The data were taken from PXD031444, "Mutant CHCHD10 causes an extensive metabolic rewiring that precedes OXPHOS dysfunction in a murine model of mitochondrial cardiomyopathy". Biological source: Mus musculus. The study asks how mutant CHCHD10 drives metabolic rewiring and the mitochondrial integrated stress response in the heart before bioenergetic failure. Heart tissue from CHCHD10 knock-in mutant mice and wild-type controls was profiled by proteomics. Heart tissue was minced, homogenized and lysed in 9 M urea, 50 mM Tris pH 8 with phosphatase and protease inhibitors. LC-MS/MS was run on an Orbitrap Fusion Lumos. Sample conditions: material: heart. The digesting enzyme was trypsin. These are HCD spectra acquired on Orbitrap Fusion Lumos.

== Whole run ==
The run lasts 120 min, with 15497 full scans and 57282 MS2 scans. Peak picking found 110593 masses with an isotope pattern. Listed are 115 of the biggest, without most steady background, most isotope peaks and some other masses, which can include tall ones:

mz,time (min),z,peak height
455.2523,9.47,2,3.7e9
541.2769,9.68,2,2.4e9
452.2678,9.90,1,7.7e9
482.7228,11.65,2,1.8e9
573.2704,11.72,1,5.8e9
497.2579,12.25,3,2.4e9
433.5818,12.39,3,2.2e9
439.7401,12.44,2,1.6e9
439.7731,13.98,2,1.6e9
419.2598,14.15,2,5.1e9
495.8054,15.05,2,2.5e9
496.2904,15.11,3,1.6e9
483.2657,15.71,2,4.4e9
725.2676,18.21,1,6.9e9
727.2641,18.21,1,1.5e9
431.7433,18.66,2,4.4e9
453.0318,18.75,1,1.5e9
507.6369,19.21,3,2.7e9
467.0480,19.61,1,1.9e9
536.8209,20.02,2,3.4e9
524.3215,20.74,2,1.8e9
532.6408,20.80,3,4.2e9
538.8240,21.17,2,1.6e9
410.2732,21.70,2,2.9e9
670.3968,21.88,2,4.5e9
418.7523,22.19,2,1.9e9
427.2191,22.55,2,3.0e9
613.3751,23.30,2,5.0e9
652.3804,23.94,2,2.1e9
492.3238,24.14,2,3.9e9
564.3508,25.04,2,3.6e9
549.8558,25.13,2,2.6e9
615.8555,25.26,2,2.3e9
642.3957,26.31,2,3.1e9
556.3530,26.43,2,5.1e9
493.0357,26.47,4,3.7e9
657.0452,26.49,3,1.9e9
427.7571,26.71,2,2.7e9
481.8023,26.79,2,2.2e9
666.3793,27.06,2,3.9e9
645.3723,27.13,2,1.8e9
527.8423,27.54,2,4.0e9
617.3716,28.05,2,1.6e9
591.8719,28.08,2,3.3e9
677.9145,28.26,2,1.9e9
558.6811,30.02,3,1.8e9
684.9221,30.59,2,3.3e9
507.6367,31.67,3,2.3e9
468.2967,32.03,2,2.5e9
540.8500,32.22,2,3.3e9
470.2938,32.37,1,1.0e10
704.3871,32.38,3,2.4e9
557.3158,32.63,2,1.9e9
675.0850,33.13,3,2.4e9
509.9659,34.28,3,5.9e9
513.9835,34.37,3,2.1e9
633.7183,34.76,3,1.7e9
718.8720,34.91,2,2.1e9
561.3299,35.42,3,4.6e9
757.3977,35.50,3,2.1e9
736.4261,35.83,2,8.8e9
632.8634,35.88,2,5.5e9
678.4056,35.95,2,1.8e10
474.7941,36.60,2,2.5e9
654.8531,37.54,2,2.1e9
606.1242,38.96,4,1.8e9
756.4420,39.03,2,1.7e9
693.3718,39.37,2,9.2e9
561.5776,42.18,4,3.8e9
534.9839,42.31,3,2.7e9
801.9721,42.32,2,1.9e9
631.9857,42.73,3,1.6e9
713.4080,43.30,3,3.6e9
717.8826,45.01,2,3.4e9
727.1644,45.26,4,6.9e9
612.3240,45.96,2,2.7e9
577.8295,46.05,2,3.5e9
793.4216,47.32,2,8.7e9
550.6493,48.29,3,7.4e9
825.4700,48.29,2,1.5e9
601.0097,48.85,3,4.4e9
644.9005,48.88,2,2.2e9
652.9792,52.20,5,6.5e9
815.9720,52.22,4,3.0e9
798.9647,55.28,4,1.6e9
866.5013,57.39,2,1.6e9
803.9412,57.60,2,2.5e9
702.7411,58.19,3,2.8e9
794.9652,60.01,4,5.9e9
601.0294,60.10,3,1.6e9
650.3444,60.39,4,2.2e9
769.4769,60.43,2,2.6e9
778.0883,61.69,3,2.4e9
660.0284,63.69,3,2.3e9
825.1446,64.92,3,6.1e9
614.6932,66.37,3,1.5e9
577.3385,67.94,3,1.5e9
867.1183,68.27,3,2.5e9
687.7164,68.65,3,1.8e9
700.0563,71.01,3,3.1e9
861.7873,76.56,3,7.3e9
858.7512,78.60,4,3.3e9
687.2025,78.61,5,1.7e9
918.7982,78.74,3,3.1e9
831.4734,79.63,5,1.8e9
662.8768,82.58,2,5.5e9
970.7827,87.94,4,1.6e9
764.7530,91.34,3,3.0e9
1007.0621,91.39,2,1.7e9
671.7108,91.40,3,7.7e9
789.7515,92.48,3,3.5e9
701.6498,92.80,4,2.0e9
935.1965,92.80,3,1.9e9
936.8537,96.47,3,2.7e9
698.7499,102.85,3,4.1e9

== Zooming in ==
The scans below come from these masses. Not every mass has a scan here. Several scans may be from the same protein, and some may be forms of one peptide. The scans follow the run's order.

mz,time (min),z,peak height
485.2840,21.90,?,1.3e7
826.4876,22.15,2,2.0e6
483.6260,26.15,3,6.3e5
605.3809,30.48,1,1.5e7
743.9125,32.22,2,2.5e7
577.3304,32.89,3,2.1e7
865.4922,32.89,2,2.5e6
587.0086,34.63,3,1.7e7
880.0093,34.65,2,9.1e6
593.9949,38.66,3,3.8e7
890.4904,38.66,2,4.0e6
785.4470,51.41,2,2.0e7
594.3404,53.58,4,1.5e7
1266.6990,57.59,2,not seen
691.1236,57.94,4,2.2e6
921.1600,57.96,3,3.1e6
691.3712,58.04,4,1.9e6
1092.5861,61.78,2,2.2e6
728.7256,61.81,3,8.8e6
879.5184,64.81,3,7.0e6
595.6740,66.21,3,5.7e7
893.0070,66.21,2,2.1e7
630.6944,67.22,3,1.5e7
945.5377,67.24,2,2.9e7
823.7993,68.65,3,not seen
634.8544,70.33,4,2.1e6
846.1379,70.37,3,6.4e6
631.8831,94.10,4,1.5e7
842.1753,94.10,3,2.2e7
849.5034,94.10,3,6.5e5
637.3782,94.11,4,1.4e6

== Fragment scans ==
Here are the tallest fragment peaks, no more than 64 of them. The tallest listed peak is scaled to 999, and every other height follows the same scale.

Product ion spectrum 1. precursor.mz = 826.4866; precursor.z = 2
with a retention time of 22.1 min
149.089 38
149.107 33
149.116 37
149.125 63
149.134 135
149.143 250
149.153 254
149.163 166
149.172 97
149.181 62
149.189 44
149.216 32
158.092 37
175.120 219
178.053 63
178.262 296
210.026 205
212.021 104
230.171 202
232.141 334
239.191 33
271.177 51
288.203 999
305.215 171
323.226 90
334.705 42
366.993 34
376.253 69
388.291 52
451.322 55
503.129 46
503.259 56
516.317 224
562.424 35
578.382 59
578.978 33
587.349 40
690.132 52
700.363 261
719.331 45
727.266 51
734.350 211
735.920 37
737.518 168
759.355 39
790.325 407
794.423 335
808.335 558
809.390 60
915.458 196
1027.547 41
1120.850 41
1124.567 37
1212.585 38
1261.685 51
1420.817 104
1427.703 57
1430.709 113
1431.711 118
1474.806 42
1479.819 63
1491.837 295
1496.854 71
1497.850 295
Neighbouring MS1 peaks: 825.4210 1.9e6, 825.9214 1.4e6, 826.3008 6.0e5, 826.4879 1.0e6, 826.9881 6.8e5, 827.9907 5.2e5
Best match: [TMTpro]-K[TMTpro]PVSEVGDGR - high
Explained peaks: 158.092 y1-NH3 | 175.120 y1 | 232.141 y2 | 305.215 intact tag | 503.259 y5 | 719.331 y7 | 737.518 b1 | 915.458 y9 | 1420.817 b8

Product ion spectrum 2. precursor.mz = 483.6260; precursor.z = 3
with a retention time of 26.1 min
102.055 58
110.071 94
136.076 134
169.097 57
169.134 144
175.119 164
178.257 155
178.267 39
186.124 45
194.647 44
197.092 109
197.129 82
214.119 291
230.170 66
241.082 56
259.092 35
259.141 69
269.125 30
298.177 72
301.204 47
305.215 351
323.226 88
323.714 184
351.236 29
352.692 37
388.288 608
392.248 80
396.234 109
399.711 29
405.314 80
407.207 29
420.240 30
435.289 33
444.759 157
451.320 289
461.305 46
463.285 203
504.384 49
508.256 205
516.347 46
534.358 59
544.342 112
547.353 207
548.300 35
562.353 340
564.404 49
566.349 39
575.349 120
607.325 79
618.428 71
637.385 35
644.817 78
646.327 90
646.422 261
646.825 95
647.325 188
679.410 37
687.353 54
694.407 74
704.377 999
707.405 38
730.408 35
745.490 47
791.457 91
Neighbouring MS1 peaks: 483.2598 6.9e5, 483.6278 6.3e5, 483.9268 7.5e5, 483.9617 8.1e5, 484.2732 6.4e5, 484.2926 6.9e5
Best match: VNK[TMTpro]VPVTMTR - very high
Explained peaks: 175.119 y1 | 186.124 a2 | 197.092 b2-NH3 | 214.119 b2 | 259.141 y2-NH3 | 298.177 internal PVT | 305.215 intact tag | 323.714 b3++ | 352.692 y6++ | 407.207 y3 | 508.256 y4 | 607.325 y5 | 618.428 a3 | 646.422 b3 | 687.353 y6-NH3 | 704.377 y6 | 745.490 b4

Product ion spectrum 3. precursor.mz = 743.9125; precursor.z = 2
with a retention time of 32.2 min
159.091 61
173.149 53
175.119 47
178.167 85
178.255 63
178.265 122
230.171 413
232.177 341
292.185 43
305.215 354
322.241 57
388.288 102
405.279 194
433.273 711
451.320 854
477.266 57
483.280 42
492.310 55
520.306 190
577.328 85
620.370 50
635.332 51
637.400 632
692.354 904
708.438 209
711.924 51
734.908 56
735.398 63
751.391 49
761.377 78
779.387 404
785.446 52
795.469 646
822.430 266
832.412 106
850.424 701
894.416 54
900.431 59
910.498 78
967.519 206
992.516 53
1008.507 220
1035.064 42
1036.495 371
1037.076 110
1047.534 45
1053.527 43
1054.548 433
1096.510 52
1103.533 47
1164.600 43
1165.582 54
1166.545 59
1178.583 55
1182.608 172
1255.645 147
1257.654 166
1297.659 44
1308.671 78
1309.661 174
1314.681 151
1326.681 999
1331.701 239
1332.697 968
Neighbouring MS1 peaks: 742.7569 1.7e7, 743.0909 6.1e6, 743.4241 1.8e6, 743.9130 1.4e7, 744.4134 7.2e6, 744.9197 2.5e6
Best match: [TMTpro]-QSGDSAWK[TMTpro] - very high
Explained peaks: 159.091 imm W | 305.215 intact tag | 405.279 a1 | 433.273 b1 | 451.320 y1 | 492.310 a2 | 520.306 b2 | 577.328 b3 | 620.370 y2-NH3 | 637.400 y2 | 692.354 b4 | 708.438 y3 | 734.908 p-H2O++ | 735.398 p-NH3++ | 751.391 a5 | 761.377 b5-H2O | 779.387 b5 | 795.469 y4 | 822.430 a6 | 832.412 b6-H2O | 850.424 b6 | 910.498 y5 | 967.519 y6 | 1008.507 a7 | 1036.495 b7 | 1054.548 y7

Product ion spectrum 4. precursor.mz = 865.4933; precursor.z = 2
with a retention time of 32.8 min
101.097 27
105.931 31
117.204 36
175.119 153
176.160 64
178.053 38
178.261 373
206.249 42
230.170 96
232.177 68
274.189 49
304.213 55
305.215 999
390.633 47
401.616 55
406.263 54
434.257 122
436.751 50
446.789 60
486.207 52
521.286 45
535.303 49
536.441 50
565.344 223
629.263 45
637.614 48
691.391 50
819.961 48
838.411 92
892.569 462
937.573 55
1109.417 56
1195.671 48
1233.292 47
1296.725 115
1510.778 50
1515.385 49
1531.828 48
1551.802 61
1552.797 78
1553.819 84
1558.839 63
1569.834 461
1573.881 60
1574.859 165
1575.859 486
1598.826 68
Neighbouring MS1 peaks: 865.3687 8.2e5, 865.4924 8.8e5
Best match: [TMTpro]-ETSTDK[TMTpro]WVR - very high
Explained peaks: 175.119 y1 | 274.189 y2 | 305.215 intact tag | 406.263 a1 | 434.257 b1 | 446.789 y4++ | 535.303 b2 | 838.411 b5 | 892.569 y4 | 1195.671 y7 | 1296.725 y8

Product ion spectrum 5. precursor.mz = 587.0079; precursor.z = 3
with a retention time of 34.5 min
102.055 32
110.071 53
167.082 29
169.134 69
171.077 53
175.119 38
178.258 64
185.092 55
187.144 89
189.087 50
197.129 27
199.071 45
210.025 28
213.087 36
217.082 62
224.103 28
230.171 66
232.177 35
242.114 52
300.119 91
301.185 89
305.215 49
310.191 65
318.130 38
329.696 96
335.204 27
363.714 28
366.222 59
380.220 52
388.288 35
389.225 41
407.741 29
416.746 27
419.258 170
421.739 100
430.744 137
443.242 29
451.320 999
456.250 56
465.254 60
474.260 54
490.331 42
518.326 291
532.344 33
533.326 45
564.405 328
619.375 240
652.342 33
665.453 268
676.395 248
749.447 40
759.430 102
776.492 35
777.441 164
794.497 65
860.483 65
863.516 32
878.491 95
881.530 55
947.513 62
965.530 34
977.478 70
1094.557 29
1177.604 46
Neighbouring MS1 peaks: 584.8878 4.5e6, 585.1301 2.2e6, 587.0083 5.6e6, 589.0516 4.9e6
Best match: [TMTpro]-NVTGTTSETIK[TMTpro] - very high
Explained peaks: 102.055 imm E | 171.077 internal TS-H2O | 189.087 internal TS | 199.071 internal SE-H2O | 217.082 internal SE | 300.119 internal TSE-H2O | 305.215 intact tag | 318.130 internal TSE | 419.258 b1 | 451.320 y1 | 490.331 a2 | 518.326 b2 | 564.405 y2 | 619.375 b3 | 665.453 y3 | 676.395 b4 | 749.447 a5 | 759.430 b5-H2O | 776.492 y4-H2O | 777.441 b5 | 794.497 y4 | 860.483 b6-H2O | 863.516 y5-H2O | 878.491 b6 | 881.530 y5 | 947.513 b7-H2O | 965.530 b7 | 1094.557 b8 | 1177.604 b9-H2O

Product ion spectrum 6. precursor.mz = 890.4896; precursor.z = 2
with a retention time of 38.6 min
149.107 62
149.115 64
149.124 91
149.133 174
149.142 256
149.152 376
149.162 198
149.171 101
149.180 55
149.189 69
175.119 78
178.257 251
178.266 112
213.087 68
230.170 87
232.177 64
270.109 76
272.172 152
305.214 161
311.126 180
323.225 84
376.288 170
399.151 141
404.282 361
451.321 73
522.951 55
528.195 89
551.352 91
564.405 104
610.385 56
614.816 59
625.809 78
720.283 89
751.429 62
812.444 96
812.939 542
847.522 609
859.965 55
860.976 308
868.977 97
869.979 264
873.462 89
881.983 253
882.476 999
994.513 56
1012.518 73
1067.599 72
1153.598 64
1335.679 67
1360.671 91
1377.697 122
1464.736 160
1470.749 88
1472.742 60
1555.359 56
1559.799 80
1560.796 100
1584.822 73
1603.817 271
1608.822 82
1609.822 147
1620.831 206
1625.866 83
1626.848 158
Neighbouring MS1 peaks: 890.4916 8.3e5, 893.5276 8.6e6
Best match: [TMTpro]-VFAENETGLSRPR - high
Explained peaks: 175.119 y1 | 272.172 y2 | 305.214 intact tag | 376.288 a1 | 404.282 b1 | 551.352 b2 | 610.385 y5-H2O | 751.429 b4 | 994.513 b6 | 1012.518 y9-NH3 | 1335.679 b10-NH3

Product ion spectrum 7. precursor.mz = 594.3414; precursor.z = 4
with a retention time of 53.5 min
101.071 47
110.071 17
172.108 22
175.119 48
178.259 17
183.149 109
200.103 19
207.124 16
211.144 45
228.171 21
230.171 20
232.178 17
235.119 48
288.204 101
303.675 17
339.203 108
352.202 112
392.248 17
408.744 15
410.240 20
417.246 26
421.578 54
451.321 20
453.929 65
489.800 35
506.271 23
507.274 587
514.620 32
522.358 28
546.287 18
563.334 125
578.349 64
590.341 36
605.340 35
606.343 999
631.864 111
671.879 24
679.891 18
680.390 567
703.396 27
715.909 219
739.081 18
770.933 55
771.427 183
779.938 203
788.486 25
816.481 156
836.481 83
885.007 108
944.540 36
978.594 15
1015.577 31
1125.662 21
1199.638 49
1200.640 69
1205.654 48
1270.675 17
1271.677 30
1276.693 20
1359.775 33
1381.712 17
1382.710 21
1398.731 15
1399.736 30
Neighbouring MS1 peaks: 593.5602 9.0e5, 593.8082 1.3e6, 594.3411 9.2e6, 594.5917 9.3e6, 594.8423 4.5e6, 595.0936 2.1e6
Best match: [TMTpro]-SDVPIQAPHFK[TMTpro]EELR - very high
Explained peaks: 101.071 imm Q | 110.071 imm H | 172.108 internal QA-CO | 175.119 y1 | 183.149 internal PI-CO | 200.103 internal QA | 207.124 internal PH-CO | 211.144 internal PI | 235.119 internal PH | 288.204 y2 | 339.203 internal PIQ | 392.248 b1 | 410.240 internal PIQA | 417.246 y3 | 421.578 y7+++ | 453.929 y8+++ | 489.800 y5++ | 507.274 b2 | 546.287 y4 | 563.334 y6++ | 578.349 a3 | 590.341 y12+++ | 606.343 b3 | 631.864 y7++ | 671.879 y8-NH3++ | 680.390 y8++ | 703.396 b4 | 715.909 y9++ | 770.933 y10-H2O++ | 771.427 y10-NH3++ | 779.938 y10++ | 788.486 a5 | 816.481 b5 | 836.481 y11++ | 885.007 y12++ | 944.540 b6 | 978.594 y5 | 1015.577 b7 | 1125.662 y6 | 1359.775 y8

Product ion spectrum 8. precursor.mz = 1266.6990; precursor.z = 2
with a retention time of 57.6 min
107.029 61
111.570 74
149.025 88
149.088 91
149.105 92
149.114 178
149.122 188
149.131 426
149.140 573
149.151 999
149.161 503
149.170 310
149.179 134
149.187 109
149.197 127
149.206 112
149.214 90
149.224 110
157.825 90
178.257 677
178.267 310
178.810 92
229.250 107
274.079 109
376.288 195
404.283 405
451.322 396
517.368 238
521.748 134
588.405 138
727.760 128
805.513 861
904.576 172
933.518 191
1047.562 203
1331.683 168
Best match: [TMTpro]-VLAC[Carbamidomethyl]NAGGPGEPAEVPGTVK[TMTpro] at M+1 - high
Explained peaks: 376.288 a1 | 404.283 b1 | 451.322 y1 | 517.368 b2 | 588.405 b3 | 805.513 y5 | 904.576 y6 | 933.518 b6 | 1047.562 b8

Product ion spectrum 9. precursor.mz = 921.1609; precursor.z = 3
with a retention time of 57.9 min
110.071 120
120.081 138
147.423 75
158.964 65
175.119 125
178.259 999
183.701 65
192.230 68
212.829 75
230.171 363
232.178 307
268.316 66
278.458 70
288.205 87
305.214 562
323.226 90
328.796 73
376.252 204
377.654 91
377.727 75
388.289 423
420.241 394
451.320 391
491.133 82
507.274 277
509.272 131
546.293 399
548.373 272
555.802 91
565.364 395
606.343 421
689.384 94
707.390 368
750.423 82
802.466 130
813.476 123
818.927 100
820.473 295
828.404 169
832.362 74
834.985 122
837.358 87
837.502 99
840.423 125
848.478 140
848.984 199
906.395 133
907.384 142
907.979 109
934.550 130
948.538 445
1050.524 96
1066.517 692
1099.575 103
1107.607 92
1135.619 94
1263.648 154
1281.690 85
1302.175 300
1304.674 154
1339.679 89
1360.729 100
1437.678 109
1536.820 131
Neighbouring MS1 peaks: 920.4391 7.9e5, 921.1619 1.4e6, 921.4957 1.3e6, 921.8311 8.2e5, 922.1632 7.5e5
Best match: [TMTpro]-DSVTLQWEK[TMTpro]PEC[Carbamidomethyl]DGGK[TMTpro] - very high
Explained peaks: 305.214 intact tag | 420.241 b1 | 451.320 y1 | 507.274 b2 | 565.364 y3 | 606.343 b3 | 689.384 b4-H2O | 707.390 b4 | 802.466 b5-H2O | 820.473 b5 | 840.423 y5 | 848.478 b9++ | 848.984 b9++ isotope | 948.538 b6 | 1066.517 y7 | 1263.648 b8

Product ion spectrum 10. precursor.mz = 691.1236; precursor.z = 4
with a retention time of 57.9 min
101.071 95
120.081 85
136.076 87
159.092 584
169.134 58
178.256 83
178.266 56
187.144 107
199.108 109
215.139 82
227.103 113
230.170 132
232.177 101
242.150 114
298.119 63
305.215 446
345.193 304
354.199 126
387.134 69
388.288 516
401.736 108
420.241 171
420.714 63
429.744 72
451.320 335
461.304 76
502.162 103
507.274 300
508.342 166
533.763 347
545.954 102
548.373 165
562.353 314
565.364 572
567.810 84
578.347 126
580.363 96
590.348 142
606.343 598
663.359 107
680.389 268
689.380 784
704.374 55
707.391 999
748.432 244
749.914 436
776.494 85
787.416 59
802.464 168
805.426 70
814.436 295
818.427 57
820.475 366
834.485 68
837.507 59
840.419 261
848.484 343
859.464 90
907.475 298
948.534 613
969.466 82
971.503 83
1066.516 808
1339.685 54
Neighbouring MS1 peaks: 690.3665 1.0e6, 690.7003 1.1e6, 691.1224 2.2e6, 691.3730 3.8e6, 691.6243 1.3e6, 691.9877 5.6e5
The same neutral mass as scan 9, at another charge and at about the same time. The peaks in common include scan 9's b4, b5, b6, b9++, y1, y3, y5 and y7.
Best match: [TMTpro]-DSVTLQWEK[TMTpro]PEC[Carbamidomethyl]DGGK[TMTpro] - very high
Explained peaks: 101.071 imm Q | 159.092 imm W | 187.144 internal TL-CO | 199.108 internal PE-CO | 215.139 internal TL | 227.103 internal PE | 242.150 internal LQ | 305.215 intact tag | 387.134 internal PEC[Carbamidomethyl] | 420.241 b1 | 420.714 y5++ | 451.320 y1 | 502.162 internal PEC[Carbamidomethyl]D | 507.274 b2 | 508.342 y2 | 533.763 y7++ | 562.353 internal EK[TMTpro] | 565.364 y3 | 578.347 a3 | 606.343 b3 | 663.359 y4-NH3 | 680.389 y4 | 689.380 b4-H2O | 707.391 b4 | 748.432 internal WEK[TMTpro] | 749.914 y8++ | 802.464 b5-H2O | 805.426 y9-H2O++ | 814.436 y9++ | 820.475 b5 | 840.419 y5 | 848.484 b9++ | 907.475 y10++ | 948.534 b6 | 969.466 y6 | 971.503 y11++ | 1066.516 y7

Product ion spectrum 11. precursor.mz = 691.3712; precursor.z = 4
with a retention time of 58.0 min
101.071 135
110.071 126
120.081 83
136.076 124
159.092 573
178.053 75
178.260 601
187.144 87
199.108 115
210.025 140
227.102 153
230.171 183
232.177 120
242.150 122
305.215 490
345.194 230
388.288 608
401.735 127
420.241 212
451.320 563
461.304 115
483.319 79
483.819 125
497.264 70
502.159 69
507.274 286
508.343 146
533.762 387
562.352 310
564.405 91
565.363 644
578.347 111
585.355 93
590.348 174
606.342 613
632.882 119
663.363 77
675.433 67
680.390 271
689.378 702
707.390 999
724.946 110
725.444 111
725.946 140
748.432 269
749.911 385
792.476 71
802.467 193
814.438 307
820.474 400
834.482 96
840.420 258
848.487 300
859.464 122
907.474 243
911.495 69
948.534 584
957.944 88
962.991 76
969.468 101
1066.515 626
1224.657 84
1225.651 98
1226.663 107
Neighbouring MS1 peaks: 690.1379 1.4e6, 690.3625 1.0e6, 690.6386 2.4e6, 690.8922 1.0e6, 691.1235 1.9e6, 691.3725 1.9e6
Best match: [TMTpro]-DSVTLQWEK[TMTpro]PEC[Carbamidomethyl]DGGK[TMTpro] at M+1 - very high
Explained peaks: 101.071 imm Q | 159.092 imm W | 199.108 internal PE-CO | 227.102 internal PE | 242.150 internal LQ | 305.215 intact tag | 420.241 b1 | 451.320 y1 | 502.159 internal PEC[Carbamidomethyl]D | 507.274 b2 | 508.343 y2 | 533.762 y7++ | 562.352 internal EK[TMTpro] | 565.363 y3 | 578.347 a3 | 606.342 b3 | 663.363 y4-NH3 | 680.390 y4 | 689.378 b4-H2O | 707.390 b4 | 748.432 internal WEK[TMTpro] | 749.911 y8++ | 792.476 a5 | 802.467 b5-H2O | 814.438 y9++ | 820.474 b5 | 840.420 y5 | 848.487 b9++ | 907.474 y10++ | 948.534 b6 | 962.991 y11-NH3++ | 969.468 y6 | 1066.515 y7

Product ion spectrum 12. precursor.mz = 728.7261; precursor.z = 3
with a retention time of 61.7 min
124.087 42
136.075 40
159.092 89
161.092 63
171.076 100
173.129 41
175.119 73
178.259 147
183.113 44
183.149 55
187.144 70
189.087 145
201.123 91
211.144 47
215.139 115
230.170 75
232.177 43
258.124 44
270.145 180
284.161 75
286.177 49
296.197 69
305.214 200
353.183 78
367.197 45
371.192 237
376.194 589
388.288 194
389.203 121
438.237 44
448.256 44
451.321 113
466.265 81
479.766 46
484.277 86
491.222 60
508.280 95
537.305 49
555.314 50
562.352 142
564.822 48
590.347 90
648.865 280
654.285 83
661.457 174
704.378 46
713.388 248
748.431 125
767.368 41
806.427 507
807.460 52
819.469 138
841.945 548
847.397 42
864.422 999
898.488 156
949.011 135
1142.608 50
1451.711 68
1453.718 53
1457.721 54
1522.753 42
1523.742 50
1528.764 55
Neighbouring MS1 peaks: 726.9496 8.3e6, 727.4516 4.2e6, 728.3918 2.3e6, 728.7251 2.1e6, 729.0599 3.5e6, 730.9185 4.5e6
Best match: STVTLAWEK[TMTpro]PLYDGGSR - very high
Explained peaks: 136.075 imm Y | 159.092 imm W | 161.092 a2 | 171.076 b2-H2O | 173.129 internal TV-CO | 175.119 y1 | 183.113 internal TV-H2O | 183.149 internal PL-CO | 187.144 internal TL-CO | 189.087 b2 | 201.123 internal TV | 211.144 internal PL | 215.139 internal TL | 258.124 internal AW | 270.145 b3-H2O | 286.177 internal TLA | 305.214 intact tag | 371.192 b4-H2O | 376.194 y4 | 389.203 b4 | 484.277 b5-H2O | 491.222 y5 | 555.314 b6-H2O | 562.352 internal EK[TMTpro] | 648.865 y9++ | 654.285 y6 | 704.378 y10-H2O++ | 713.388 y10++ | 748.431 internal WEK[TMTpro] | 767.368 y7 | 806.427 y11++ | 819.469 internal AWEK[TMTpro] | 841.945 y12++ | 847.397 y8-NH3 | 864.422 y8 | 898.488 y13++ | 949.011 y14++

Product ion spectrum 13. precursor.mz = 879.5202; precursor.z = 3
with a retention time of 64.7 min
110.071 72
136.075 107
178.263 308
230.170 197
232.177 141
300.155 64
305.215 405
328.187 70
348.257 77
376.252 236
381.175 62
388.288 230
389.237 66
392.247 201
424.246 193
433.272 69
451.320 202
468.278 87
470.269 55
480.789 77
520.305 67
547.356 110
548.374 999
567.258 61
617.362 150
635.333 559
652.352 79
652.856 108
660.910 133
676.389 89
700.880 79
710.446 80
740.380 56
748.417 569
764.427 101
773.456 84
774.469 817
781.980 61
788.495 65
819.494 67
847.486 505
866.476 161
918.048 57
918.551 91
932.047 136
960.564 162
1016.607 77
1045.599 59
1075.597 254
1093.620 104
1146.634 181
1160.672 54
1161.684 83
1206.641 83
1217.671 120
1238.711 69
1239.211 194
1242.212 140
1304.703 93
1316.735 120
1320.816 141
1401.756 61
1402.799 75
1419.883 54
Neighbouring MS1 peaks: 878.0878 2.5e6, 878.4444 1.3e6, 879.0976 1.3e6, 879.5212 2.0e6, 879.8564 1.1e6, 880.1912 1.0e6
Best match: [TMTpro]-AGSDLVLDAAVGGK[TMTpro]PEPK[TMTpro] - very high
Explained peaks: 300.155 internal LDA | 305.215 intact tag | 328.187 internal DLV | 348.257 a1 | 376.252 b1 | 433.272 b2 | 451.320 y1 | 520.305 b3 | 547.356 internal GGK[TMTpro] | 548.374 y2 | 635.333 b4 | 660.910 y7++ | 710.446 y8++ | 748.417 b5 | 774.469 y4 | 819.494 a6 | 847.486 b6 | 932.047 b14++ | 960.564 b7 | 1075.597 b8 | 1093.620 b17++ | 1146.634 b9 | 1217.671 b10 | 1316.735 b11 | 1320.816 y7 | 1419.883 y8

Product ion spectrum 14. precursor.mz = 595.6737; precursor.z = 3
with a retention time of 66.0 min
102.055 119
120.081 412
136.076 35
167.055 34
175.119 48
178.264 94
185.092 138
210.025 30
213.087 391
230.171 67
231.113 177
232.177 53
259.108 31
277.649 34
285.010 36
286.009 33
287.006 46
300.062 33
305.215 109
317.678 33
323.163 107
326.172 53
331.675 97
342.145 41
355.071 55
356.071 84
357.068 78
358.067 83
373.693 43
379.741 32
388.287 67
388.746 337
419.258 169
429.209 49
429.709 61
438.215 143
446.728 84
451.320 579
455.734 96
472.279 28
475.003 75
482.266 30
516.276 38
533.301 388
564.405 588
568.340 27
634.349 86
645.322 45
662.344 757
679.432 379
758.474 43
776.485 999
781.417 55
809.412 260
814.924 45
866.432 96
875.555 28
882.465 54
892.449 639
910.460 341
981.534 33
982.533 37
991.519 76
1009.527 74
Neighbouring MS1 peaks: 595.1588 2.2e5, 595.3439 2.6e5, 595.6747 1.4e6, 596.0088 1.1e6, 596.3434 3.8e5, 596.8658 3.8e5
Best match: [TMTpro]-NNEFTVPDLK[TMTpro] - very high
Explained peaks: 102.055 imm E | 120.081 imm F | 185.092 internal PD-CO | 213.087 internal PD | 305.215 intact tag | 326.172 internal PDL | 379.741 y4-H2O++ | 388.746 y4++ | 419.258 b1 | 451.320 y1 | 516.276 b2-NH3 | 533.301 b2 | 564.405 y2 | 634.349 a3 | 645.322 b3-NH3 | 662.344 b3 | 679.432 y3 | 758.474 y4-H2O | 776.485 y4 | 781.417 a4 | 809.412 b4 | 875.555 y5 | 882.465 a5 | 892.449 b5-H2O | 910.460 b5 | 981.534 a6 | 982.533 a6 isotope | 991.519 b6-H2O | 1009.527 b6

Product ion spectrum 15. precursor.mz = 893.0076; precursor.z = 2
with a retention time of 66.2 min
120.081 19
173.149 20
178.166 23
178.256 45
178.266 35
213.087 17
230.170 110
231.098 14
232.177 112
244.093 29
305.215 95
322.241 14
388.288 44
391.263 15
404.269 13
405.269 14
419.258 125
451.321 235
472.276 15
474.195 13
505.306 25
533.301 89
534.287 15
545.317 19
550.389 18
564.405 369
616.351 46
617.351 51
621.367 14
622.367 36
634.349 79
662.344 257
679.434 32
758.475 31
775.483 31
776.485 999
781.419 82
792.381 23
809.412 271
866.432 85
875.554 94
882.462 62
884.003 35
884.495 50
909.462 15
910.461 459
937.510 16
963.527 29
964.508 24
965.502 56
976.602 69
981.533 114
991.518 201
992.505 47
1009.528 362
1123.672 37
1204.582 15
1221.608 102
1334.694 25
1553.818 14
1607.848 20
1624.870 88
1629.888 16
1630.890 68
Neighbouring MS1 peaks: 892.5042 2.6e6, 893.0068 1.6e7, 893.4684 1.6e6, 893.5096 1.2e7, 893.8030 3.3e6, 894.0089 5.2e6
Same neutral mass as scan 14, at another charge and at about the same time. Shared peaks include scan 14's b4, b5, b6, y1, y2, y3, y4 and y5.
Best match: [TMTpro]-NNEFTVPDLK[TMTpro] - very high
Explained peaks: 120.081 imm F | 213.087 internal PD | 244.093 internal NE | 305.215 intact tag | 391.263 a1 | 419.258 b1 | 451.321 y1 | 505.306 a2 | 533.301 b2 | 564.405 y2 | 634.349 a3 | 662.344 b3 | 679.434 y3 | 758.475 y4-H2O | 776.485 y4 | 781.419 a4 | 792.381 b4-NH3 | 809.412 b4 | 875.554 y5 | 882.462 a5 | 884.003 p-H2O++ | 884.495 p-NH3++ | 910.461 b5 | 976.602 y6 | 981.533 a6 | 991.518 b6-H2O | 992.505 b6-NH3 | 1009.528 b6 | 1123.672 y7 | 1204.582 b8-NH3 | 1221.608 b8 | 1334.694 b9

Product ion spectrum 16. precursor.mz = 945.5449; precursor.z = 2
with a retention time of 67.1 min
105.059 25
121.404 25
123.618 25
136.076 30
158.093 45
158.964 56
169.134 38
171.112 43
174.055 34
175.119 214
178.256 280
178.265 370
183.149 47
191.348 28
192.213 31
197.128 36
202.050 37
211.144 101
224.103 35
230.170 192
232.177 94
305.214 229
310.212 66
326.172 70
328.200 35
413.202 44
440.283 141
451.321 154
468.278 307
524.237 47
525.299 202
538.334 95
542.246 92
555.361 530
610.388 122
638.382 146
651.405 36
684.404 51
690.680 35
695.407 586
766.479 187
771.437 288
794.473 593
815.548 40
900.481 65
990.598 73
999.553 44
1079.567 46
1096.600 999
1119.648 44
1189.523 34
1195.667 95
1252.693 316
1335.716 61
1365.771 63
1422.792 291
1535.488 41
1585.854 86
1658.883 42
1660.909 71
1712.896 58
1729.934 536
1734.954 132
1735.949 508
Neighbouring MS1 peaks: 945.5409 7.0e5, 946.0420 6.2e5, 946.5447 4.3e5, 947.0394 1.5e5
Best match: [TMTpro]-YGLGVPVESEPIVAR - high
Explained peaks: 136.076 imm Y | 158.093 y1-NH3 | 169.134 internal VP-CO | 171.112 internal GL | 175.119 y1 | 183.149 internal PI-CO | 197.128 internal VP | 211.144 internal PI | 305.214 intact tag | 310.212 internal PIV | 326.172 internal PVE | 328.200 y3-NH3 | 413.202 internal PVES | 440.283 a1 | 468.278 b1 | 525.299 b2 | 538.334 y5-NH3 | 542.246 internal PVESE | 555.361 y5 | 610.388 a3 | 638.382 b3 | 684.404 y6 | 695.407 b4 | 766.479 a5 | 771.437 y7 | 794.473 b5 | 900.481 y8 | 990.598 b7 | 999.553 y9 | 1079.567 y10-NH3 | 1096.600 y10 | 1119.648 b8 | 1195.667 y11 | 1252.693 y12 | 1335.716 b10 | 1365.771 y13 | 1422.792 y14

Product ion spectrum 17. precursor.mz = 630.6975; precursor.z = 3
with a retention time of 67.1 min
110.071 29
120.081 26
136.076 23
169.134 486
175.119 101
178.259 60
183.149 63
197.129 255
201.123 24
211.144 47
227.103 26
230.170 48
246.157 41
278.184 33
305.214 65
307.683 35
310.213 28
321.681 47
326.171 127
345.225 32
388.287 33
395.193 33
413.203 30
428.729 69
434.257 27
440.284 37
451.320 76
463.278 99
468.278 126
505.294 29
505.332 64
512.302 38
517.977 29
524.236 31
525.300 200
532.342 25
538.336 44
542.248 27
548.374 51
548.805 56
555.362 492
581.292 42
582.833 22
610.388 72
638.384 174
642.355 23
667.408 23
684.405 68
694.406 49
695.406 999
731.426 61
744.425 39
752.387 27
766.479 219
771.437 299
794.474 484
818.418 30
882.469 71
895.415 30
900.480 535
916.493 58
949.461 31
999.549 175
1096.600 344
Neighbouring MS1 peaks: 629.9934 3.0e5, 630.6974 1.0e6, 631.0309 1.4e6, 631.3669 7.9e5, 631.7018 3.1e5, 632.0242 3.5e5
Same neutral mass as scan 16, in a different charge state and at about the same time. Recurring here: that scan's b5, y1, y5, y6, y7, y8, y9 and y10.
Best match: [TMTpro]-YGLGVPVESEPIVAR - very high
Explained peaks: 136.076 imm Y | 169.134 internal VP-CO | 175.119 y1 | 183.149 internal PI-CO | 197.129 internal VP | 211.144 internal PI | 227.103 internal EP | 246.157 y2 | 278.184 y5++ | 305.214 intact tag | 310.213 internal PIV | 326.171 internal PVE | 345.225 y3 | 413.203 internal PVES | 440.284 a1 | 468.278 b1 | 525.300 b2 | 538.336 y5-NH3 | 542.248 internal PVESE | 548.805 y10++ | 555.362 y5 | 610.388 a3 | 638.384 b3 | 667.408 a4 | 684.405 y6 | 695.406 b4 | 766.479 a5 | 771.437 y7 | 794.474 b5 | 882.469 y8-H2O | 900.480 y8 | 999.549 y9 | 1096.600 y10

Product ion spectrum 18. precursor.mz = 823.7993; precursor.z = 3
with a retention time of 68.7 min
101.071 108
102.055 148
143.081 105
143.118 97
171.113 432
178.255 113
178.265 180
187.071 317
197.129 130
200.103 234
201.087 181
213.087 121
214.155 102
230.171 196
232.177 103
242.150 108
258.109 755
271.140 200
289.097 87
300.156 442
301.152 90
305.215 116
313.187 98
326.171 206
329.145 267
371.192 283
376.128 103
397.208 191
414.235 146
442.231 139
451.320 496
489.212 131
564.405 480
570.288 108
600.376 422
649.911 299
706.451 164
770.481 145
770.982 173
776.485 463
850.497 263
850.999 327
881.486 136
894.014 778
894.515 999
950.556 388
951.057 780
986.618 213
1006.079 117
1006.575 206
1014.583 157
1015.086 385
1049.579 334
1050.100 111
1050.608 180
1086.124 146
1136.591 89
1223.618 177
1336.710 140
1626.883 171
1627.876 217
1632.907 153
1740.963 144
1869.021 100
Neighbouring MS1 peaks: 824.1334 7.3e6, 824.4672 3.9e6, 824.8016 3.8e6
Best match: LGEAAQLSC[Carbamidomethyl]QIVGRPLPDIK[TMTpro] - very high
Explained peaks: 101.071 imm Q | 102.055 imm E | 143.118 a2 | 171.113 b2 | 258.109 internal GEA | 271.140 internal AAQ | 300.156 b3 | 305.215 intact tag | 313.187 internal AQL | 326.171 internal LPD | 329.145 internal GEAA | 371.192 b4 | 376.128 internal SC[Carbamidomethyl]Q | 414.235 a5 | 442.231 b5 | 451.320 y1 | 489.212 internal QLSC[Carbamidomethyl] | 564.405 y2 | 570.288 b6 | 600.376 y8++ | 649.911 y9++ | 706.451 y10++ | 770.481 y11++ | 770.982 y11++ isotope | 776.485 y4 | 850.497 y12++ | 850.999 y12++ isotope | 894.014 y13++ | 894.515 y13++ isotope | 950.556 y14++ | 951.057 y14++ isotope | 986.618 y6 | 1006.079 y15-NH3++ | 1006.575 y15-NH3++ isotope | 1014.583 y15++ | 1050.100 y16++ | 1050.608 y16++ isotope

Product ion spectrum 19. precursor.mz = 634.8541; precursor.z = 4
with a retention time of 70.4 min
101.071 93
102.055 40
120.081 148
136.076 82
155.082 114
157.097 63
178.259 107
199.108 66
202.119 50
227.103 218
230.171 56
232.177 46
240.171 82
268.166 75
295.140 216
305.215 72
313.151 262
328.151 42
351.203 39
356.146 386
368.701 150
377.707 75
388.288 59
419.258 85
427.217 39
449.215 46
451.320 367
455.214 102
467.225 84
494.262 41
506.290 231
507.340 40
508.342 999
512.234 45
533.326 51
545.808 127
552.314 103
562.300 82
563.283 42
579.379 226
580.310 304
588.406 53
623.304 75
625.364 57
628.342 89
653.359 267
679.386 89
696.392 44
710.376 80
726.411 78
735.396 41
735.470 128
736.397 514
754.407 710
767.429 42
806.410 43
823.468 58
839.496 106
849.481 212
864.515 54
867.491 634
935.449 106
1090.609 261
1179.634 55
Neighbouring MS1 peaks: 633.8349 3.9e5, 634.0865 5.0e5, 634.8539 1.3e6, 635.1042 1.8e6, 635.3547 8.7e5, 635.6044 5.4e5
Best match: [TMTpro]-NSFTIPSQPGIPEEVGAGK[TMTpro] - very high
Explained peaks: 101.071 imm Q | 102.055 imm E | 120.081 imm F | 155.082 internal PG | 157.097 internal VG | 199.108 internal PE-CO | 227.103 internal PE | 268.166 internal PGI | 295.140 internal PSQ-H2O | 305.215 intact tag | 313.151 internal PSQ | 356.146 internal PEE | 419.258 b1 | 451.320 y1 | 455.214 internal PEEV | 467.225 internal PSQPG | 494.262 internal PGIPE | 506.290 b2 | 508.342 y2 | 512.234 internal PEEVG | 545.808 y8++ | 579.379 y3 | 580.310 internal PSQPGI | 623.304 internal PGIPEE | 625.364 a3 | 653.359 b3 | 679.386 y11++ | 726.411 a4 | 735.470 y5 | 736.397 b4-H2O | 754.407 b4 | 839.496 a5 | 849.481 b5-H2O | 864.515 y6 | 867.491 b5 | 1090.609 y8 | 1179.634 b8

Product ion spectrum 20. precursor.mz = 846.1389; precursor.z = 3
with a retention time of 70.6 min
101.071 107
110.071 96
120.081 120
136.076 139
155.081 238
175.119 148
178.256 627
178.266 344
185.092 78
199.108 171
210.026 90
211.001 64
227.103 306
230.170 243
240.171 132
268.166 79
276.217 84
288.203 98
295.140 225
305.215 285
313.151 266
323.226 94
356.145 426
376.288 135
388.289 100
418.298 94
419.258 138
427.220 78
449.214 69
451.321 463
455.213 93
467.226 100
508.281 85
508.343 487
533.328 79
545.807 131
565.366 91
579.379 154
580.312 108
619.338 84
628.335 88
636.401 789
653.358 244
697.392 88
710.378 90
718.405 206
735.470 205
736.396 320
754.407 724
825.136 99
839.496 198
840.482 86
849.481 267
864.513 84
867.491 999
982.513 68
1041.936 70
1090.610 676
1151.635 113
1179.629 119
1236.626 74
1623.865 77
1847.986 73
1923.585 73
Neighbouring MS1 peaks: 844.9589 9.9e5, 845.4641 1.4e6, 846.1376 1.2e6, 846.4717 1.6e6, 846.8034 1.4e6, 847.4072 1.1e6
Same neutral mass as scan 19, at another charge and at about the same time. Recurring here: that scan's b8, y1, y2, y3, y5, y6, y8 and y8++.
Best match: [TMTpro]-NSFTIPSQPGIPEEVGAGK[TMTpro] - very high
Explained peaks: 101.071 imm Q | 120.081 imm F | 155.081 internal PG | 185.092 internal PS | 199.108 internal PE-CO | 227.103 internal PE | 268.166 internal PGI | 295.140 internal PSQ-H2O | 305.215 intact tag | 313.151 internal PSQ | 356.145 internal PEE | 419.258 b1 | 451.321 y1 | 455.213 internal PEEV | 467.226 internal PSQPG | 508.343 y2 | 545.807 y8++ | 579.379 y3 | 580.312 internal PSQPGI | 636.401 y4 | 653.358 b3 | 735.470 y5 | 736.396 b4-H2O | 754.407 b4 | 839.496 a5 | 849.481 b5-H2O | 864.513 y6 | 867.491 b5 | 1090.610 y8 | 1151.635 a8 | 1179.629 b8

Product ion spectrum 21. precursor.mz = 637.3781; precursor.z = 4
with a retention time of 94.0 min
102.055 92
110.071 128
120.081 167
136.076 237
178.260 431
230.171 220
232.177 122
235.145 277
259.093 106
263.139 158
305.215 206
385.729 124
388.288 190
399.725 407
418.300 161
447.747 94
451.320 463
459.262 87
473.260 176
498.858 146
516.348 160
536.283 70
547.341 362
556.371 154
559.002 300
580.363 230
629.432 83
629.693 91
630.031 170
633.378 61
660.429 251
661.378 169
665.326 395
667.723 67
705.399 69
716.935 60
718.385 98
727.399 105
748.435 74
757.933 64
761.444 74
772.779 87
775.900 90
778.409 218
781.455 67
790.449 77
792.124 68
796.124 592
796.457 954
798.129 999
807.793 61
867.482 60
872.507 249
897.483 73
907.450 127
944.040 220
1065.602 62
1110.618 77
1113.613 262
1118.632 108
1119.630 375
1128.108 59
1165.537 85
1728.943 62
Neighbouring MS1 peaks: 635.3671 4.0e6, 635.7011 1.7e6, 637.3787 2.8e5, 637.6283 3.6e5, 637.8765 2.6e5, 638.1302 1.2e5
Best match: [TMTpro]-LEIPDLELADDLK[TMTpro]K[TMTpro] plus a sodium ion in place of a proton (+21.982 Da), site not determined - high
Explained peaks: 102.055 imm E | 305.215 intact tag | 418.300 b1 | 451.320 y1 | 498.858 y3++ | 547.341 b2 | 556.371 y4++ | 559.002 y9+++ | 629.693 y11+++ | 630.031 y11+++ isotope | 660.429 b3 | 781.455 y8++ | 872.507 b5 | 944.040 y11++

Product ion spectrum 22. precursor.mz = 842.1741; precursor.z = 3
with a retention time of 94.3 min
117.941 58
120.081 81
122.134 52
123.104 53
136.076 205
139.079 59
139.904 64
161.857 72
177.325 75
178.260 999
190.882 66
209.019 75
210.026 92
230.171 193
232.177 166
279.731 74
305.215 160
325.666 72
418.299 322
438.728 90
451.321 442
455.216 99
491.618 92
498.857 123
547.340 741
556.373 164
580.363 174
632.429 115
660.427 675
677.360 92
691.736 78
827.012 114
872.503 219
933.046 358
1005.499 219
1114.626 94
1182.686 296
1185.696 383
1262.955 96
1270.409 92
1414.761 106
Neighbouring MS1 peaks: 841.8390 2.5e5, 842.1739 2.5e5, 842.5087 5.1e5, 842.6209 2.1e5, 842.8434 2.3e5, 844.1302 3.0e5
Compared with scan 21, the neutral mass is about 21.98 Da lighter. Recurring here: scan 21's b1, b2, b3, b5, y1, y3++ and y4++. Shifted by that mass, divided by the ion's charge: scan 21's y11++ to 933.046.
Best match: [TMTpro]-LEIPDLELADDLK[TMTpro]K[TMTpro] - very high
Explained peaks: 305.215 intact tag | 418.299 b1 | 451.321 y1 | 455.216 internal EIPD | 498.857 y3++ | 547.340 b2 | 556.373 y4++ | 632.429 a3 | 660.427 b3 | 827.012 y9++ | 872.503 b5 | 933.046 y11++ | 1114.626 b7

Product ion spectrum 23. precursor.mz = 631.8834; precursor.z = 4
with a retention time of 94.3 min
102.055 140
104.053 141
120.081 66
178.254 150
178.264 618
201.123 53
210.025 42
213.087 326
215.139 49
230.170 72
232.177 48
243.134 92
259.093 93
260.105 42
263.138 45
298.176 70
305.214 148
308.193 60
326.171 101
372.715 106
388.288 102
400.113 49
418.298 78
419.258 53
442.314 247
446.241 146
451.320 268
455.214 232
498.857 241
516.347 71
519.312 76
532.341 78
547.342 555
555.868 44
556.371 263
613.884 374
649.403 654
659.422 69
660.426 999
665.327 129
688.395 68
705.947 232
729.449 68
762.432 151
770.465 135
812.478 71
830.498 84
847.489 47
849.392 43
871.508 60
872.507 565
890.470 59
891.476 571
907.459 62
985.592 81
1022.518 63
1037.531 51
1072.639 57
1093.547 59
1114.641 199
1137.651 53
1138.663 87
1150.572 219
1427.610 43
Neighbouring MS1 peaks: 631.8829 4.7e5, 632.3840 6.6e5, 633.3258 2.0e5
The same neutral mass as scan 22, at another charge and at about the same time. Recurring here: that scan's b1, b2, b3, b5, b7, y1, y3++ and y4++.
Best match: [TMTpro]-LEIPDLELADDLK[TMTpro]K[TMTpro] - very high
Explained peaks: 102.055 imm E | 213.087 internal PD | 215.139 internal EI-CO | 243.134 internal EI | 305.214 intact tag | 326.171 internal IPD | 418.298 b1 | 442.314 y2++ | 451.320 y1 | 455.214 internal EIPD | 498.857 y3++ | 547.342 b2 | 556.371 y4++ | 613.884 y5++ | 649.403 y6++ | 660.426 b3 | 705.947 y7++ | 770.465 y8++ | 872.507 b5 | 985.592 b6 | 1114.641 b7

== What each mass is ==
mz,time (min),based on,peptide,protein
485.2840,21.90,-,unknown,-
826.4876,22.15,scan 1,[TMTpro]-K[TMTpro]PVSEVGDGR,Ttn
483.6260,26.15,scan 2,VNK[TMTpro]VPVTMTR,Ttn
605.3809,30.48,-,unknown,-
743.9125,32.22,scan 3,[TMTpro]-QSGDSAWK[TMTpro],Ttn
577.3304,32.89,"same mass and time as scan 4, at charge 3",[TMTpro]-ETSTDK[TMTpro]WVR,Ttn
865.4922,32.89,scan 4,[TMTpro]-ETSTDK[TMTpro]WVR,Ttn
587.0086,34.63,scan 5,[TMTpro]-NVTGTTSETIK[TMTpro],Ttn
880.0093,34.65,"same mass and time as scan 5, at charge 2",[TMTpro]-NVTGTTSETIK[TMTpro],Ttn
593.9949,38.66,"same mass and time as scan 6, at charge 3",[TMTpro]-VFAENETGLSRPR,Ttn
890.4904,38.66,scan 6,[TMTpro]-VFAENETGLSRPR,Ttn
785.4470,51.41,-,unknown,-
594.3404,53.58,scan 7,[TMTpro]-SDVPIQAPHFK[TMTpro]EELR,Ttn
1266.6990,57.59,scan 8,[TMTpro]-VLAC[Carbamidomethyl]NAGGPGEPAEVPGTVK[TMTpro] at M+1,Ttn
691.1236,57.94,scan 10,[TMTpro]-DSVTLQWEK[TMTpro]PEC[Carbamidomethyl]DGGK[TMTpro],Ttn
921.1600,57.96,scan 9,[TMTpro]-DSVTLQWEK[TMTpro]PEC[Carbamidomethyl]DGGK[TMTpro],Ttn
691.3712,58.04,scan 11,[TMTpro]-DSVTLQWEK[TMTpro]PEC[Carbamidomethyl]DGGK[TMTpro] at M+1,Ttn
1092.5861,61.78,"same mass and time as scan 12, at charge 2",STVTLAWEK[TMTpro]PLYDGGSR,Ttn
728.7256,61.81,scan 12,STVTLAWEK[TMTpro]PLYDGGSR,Ttn
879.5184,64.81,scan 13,[TMTpro]-AGSDLVLDAAVGGK[TMTpro]PEPK[TMTpro],Ttn
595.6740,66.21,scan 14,[TMTpro]-NNEFTVPDLK[TMTpro],Ttn
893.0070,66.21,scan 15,[TMTpro]-NNEFTVPDLK[TMTpro],Ttn
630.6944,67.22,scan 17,[TMTpro]-YGLGVPVESEPIVAR,Ttn
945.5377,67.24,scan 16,[TMTpro]-YGLGVPVESEPIVAR,Ttn
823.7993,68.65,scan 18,LGEAAQLSC[Carbamidomethyl]QIVGRPLPDIK[TMTpro],Ttn
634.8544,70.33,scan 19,[TMTpro]-NSFTIPSQPGIPEEVGAGK[TMTpro],Ttn
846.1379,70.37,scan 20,[TMTpro]-NSFTIPSQPGIPEEVGAGK[TMTpro],Ttn
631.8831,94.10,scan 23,[TMTpro]-LEIPDLELADDLK[TMTpro]K[TMTpro],Ttn
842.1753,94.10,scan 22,[TMTpro]-LEIPDLELADDLK[TMTpro]K[TMTpro],Ttn
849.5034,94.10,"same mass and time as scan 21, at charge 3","[TMTpro]-LEIPDLELADDLK[TMTpro]K[TMTpro], carrying a sodium ion in place of a proton (+21.982 Da) at an undetermined site",Ttn
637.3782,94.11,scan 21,[TMTpro]-LEIPDLELADDLK[TMTpro]K[TMTpro] with a sodium ion in place of a proton (+21.982 Da) (unlocalised),Ttn

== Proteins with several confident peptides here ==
- Scans 1, 2, 3, 4, 5, 6, 7, 8, 9, 10, 11, 12, 13, 14, 15, 16, 17, 18, 19, 20, 21, 22 and 23: 16 peptides of Titin (Ttn, A2ASS6). These scans cover residues 30767-30776, 30850-30867, 31009-31042, 31188-31197, 31230-31243, 31438-31454, 31604-31614, 31770-31779, 31896-31915, 32159-32167, 32234-32249, 32260-32267, 32294-32306, 32335-32354 and 32710-32724 of its 35213 residues.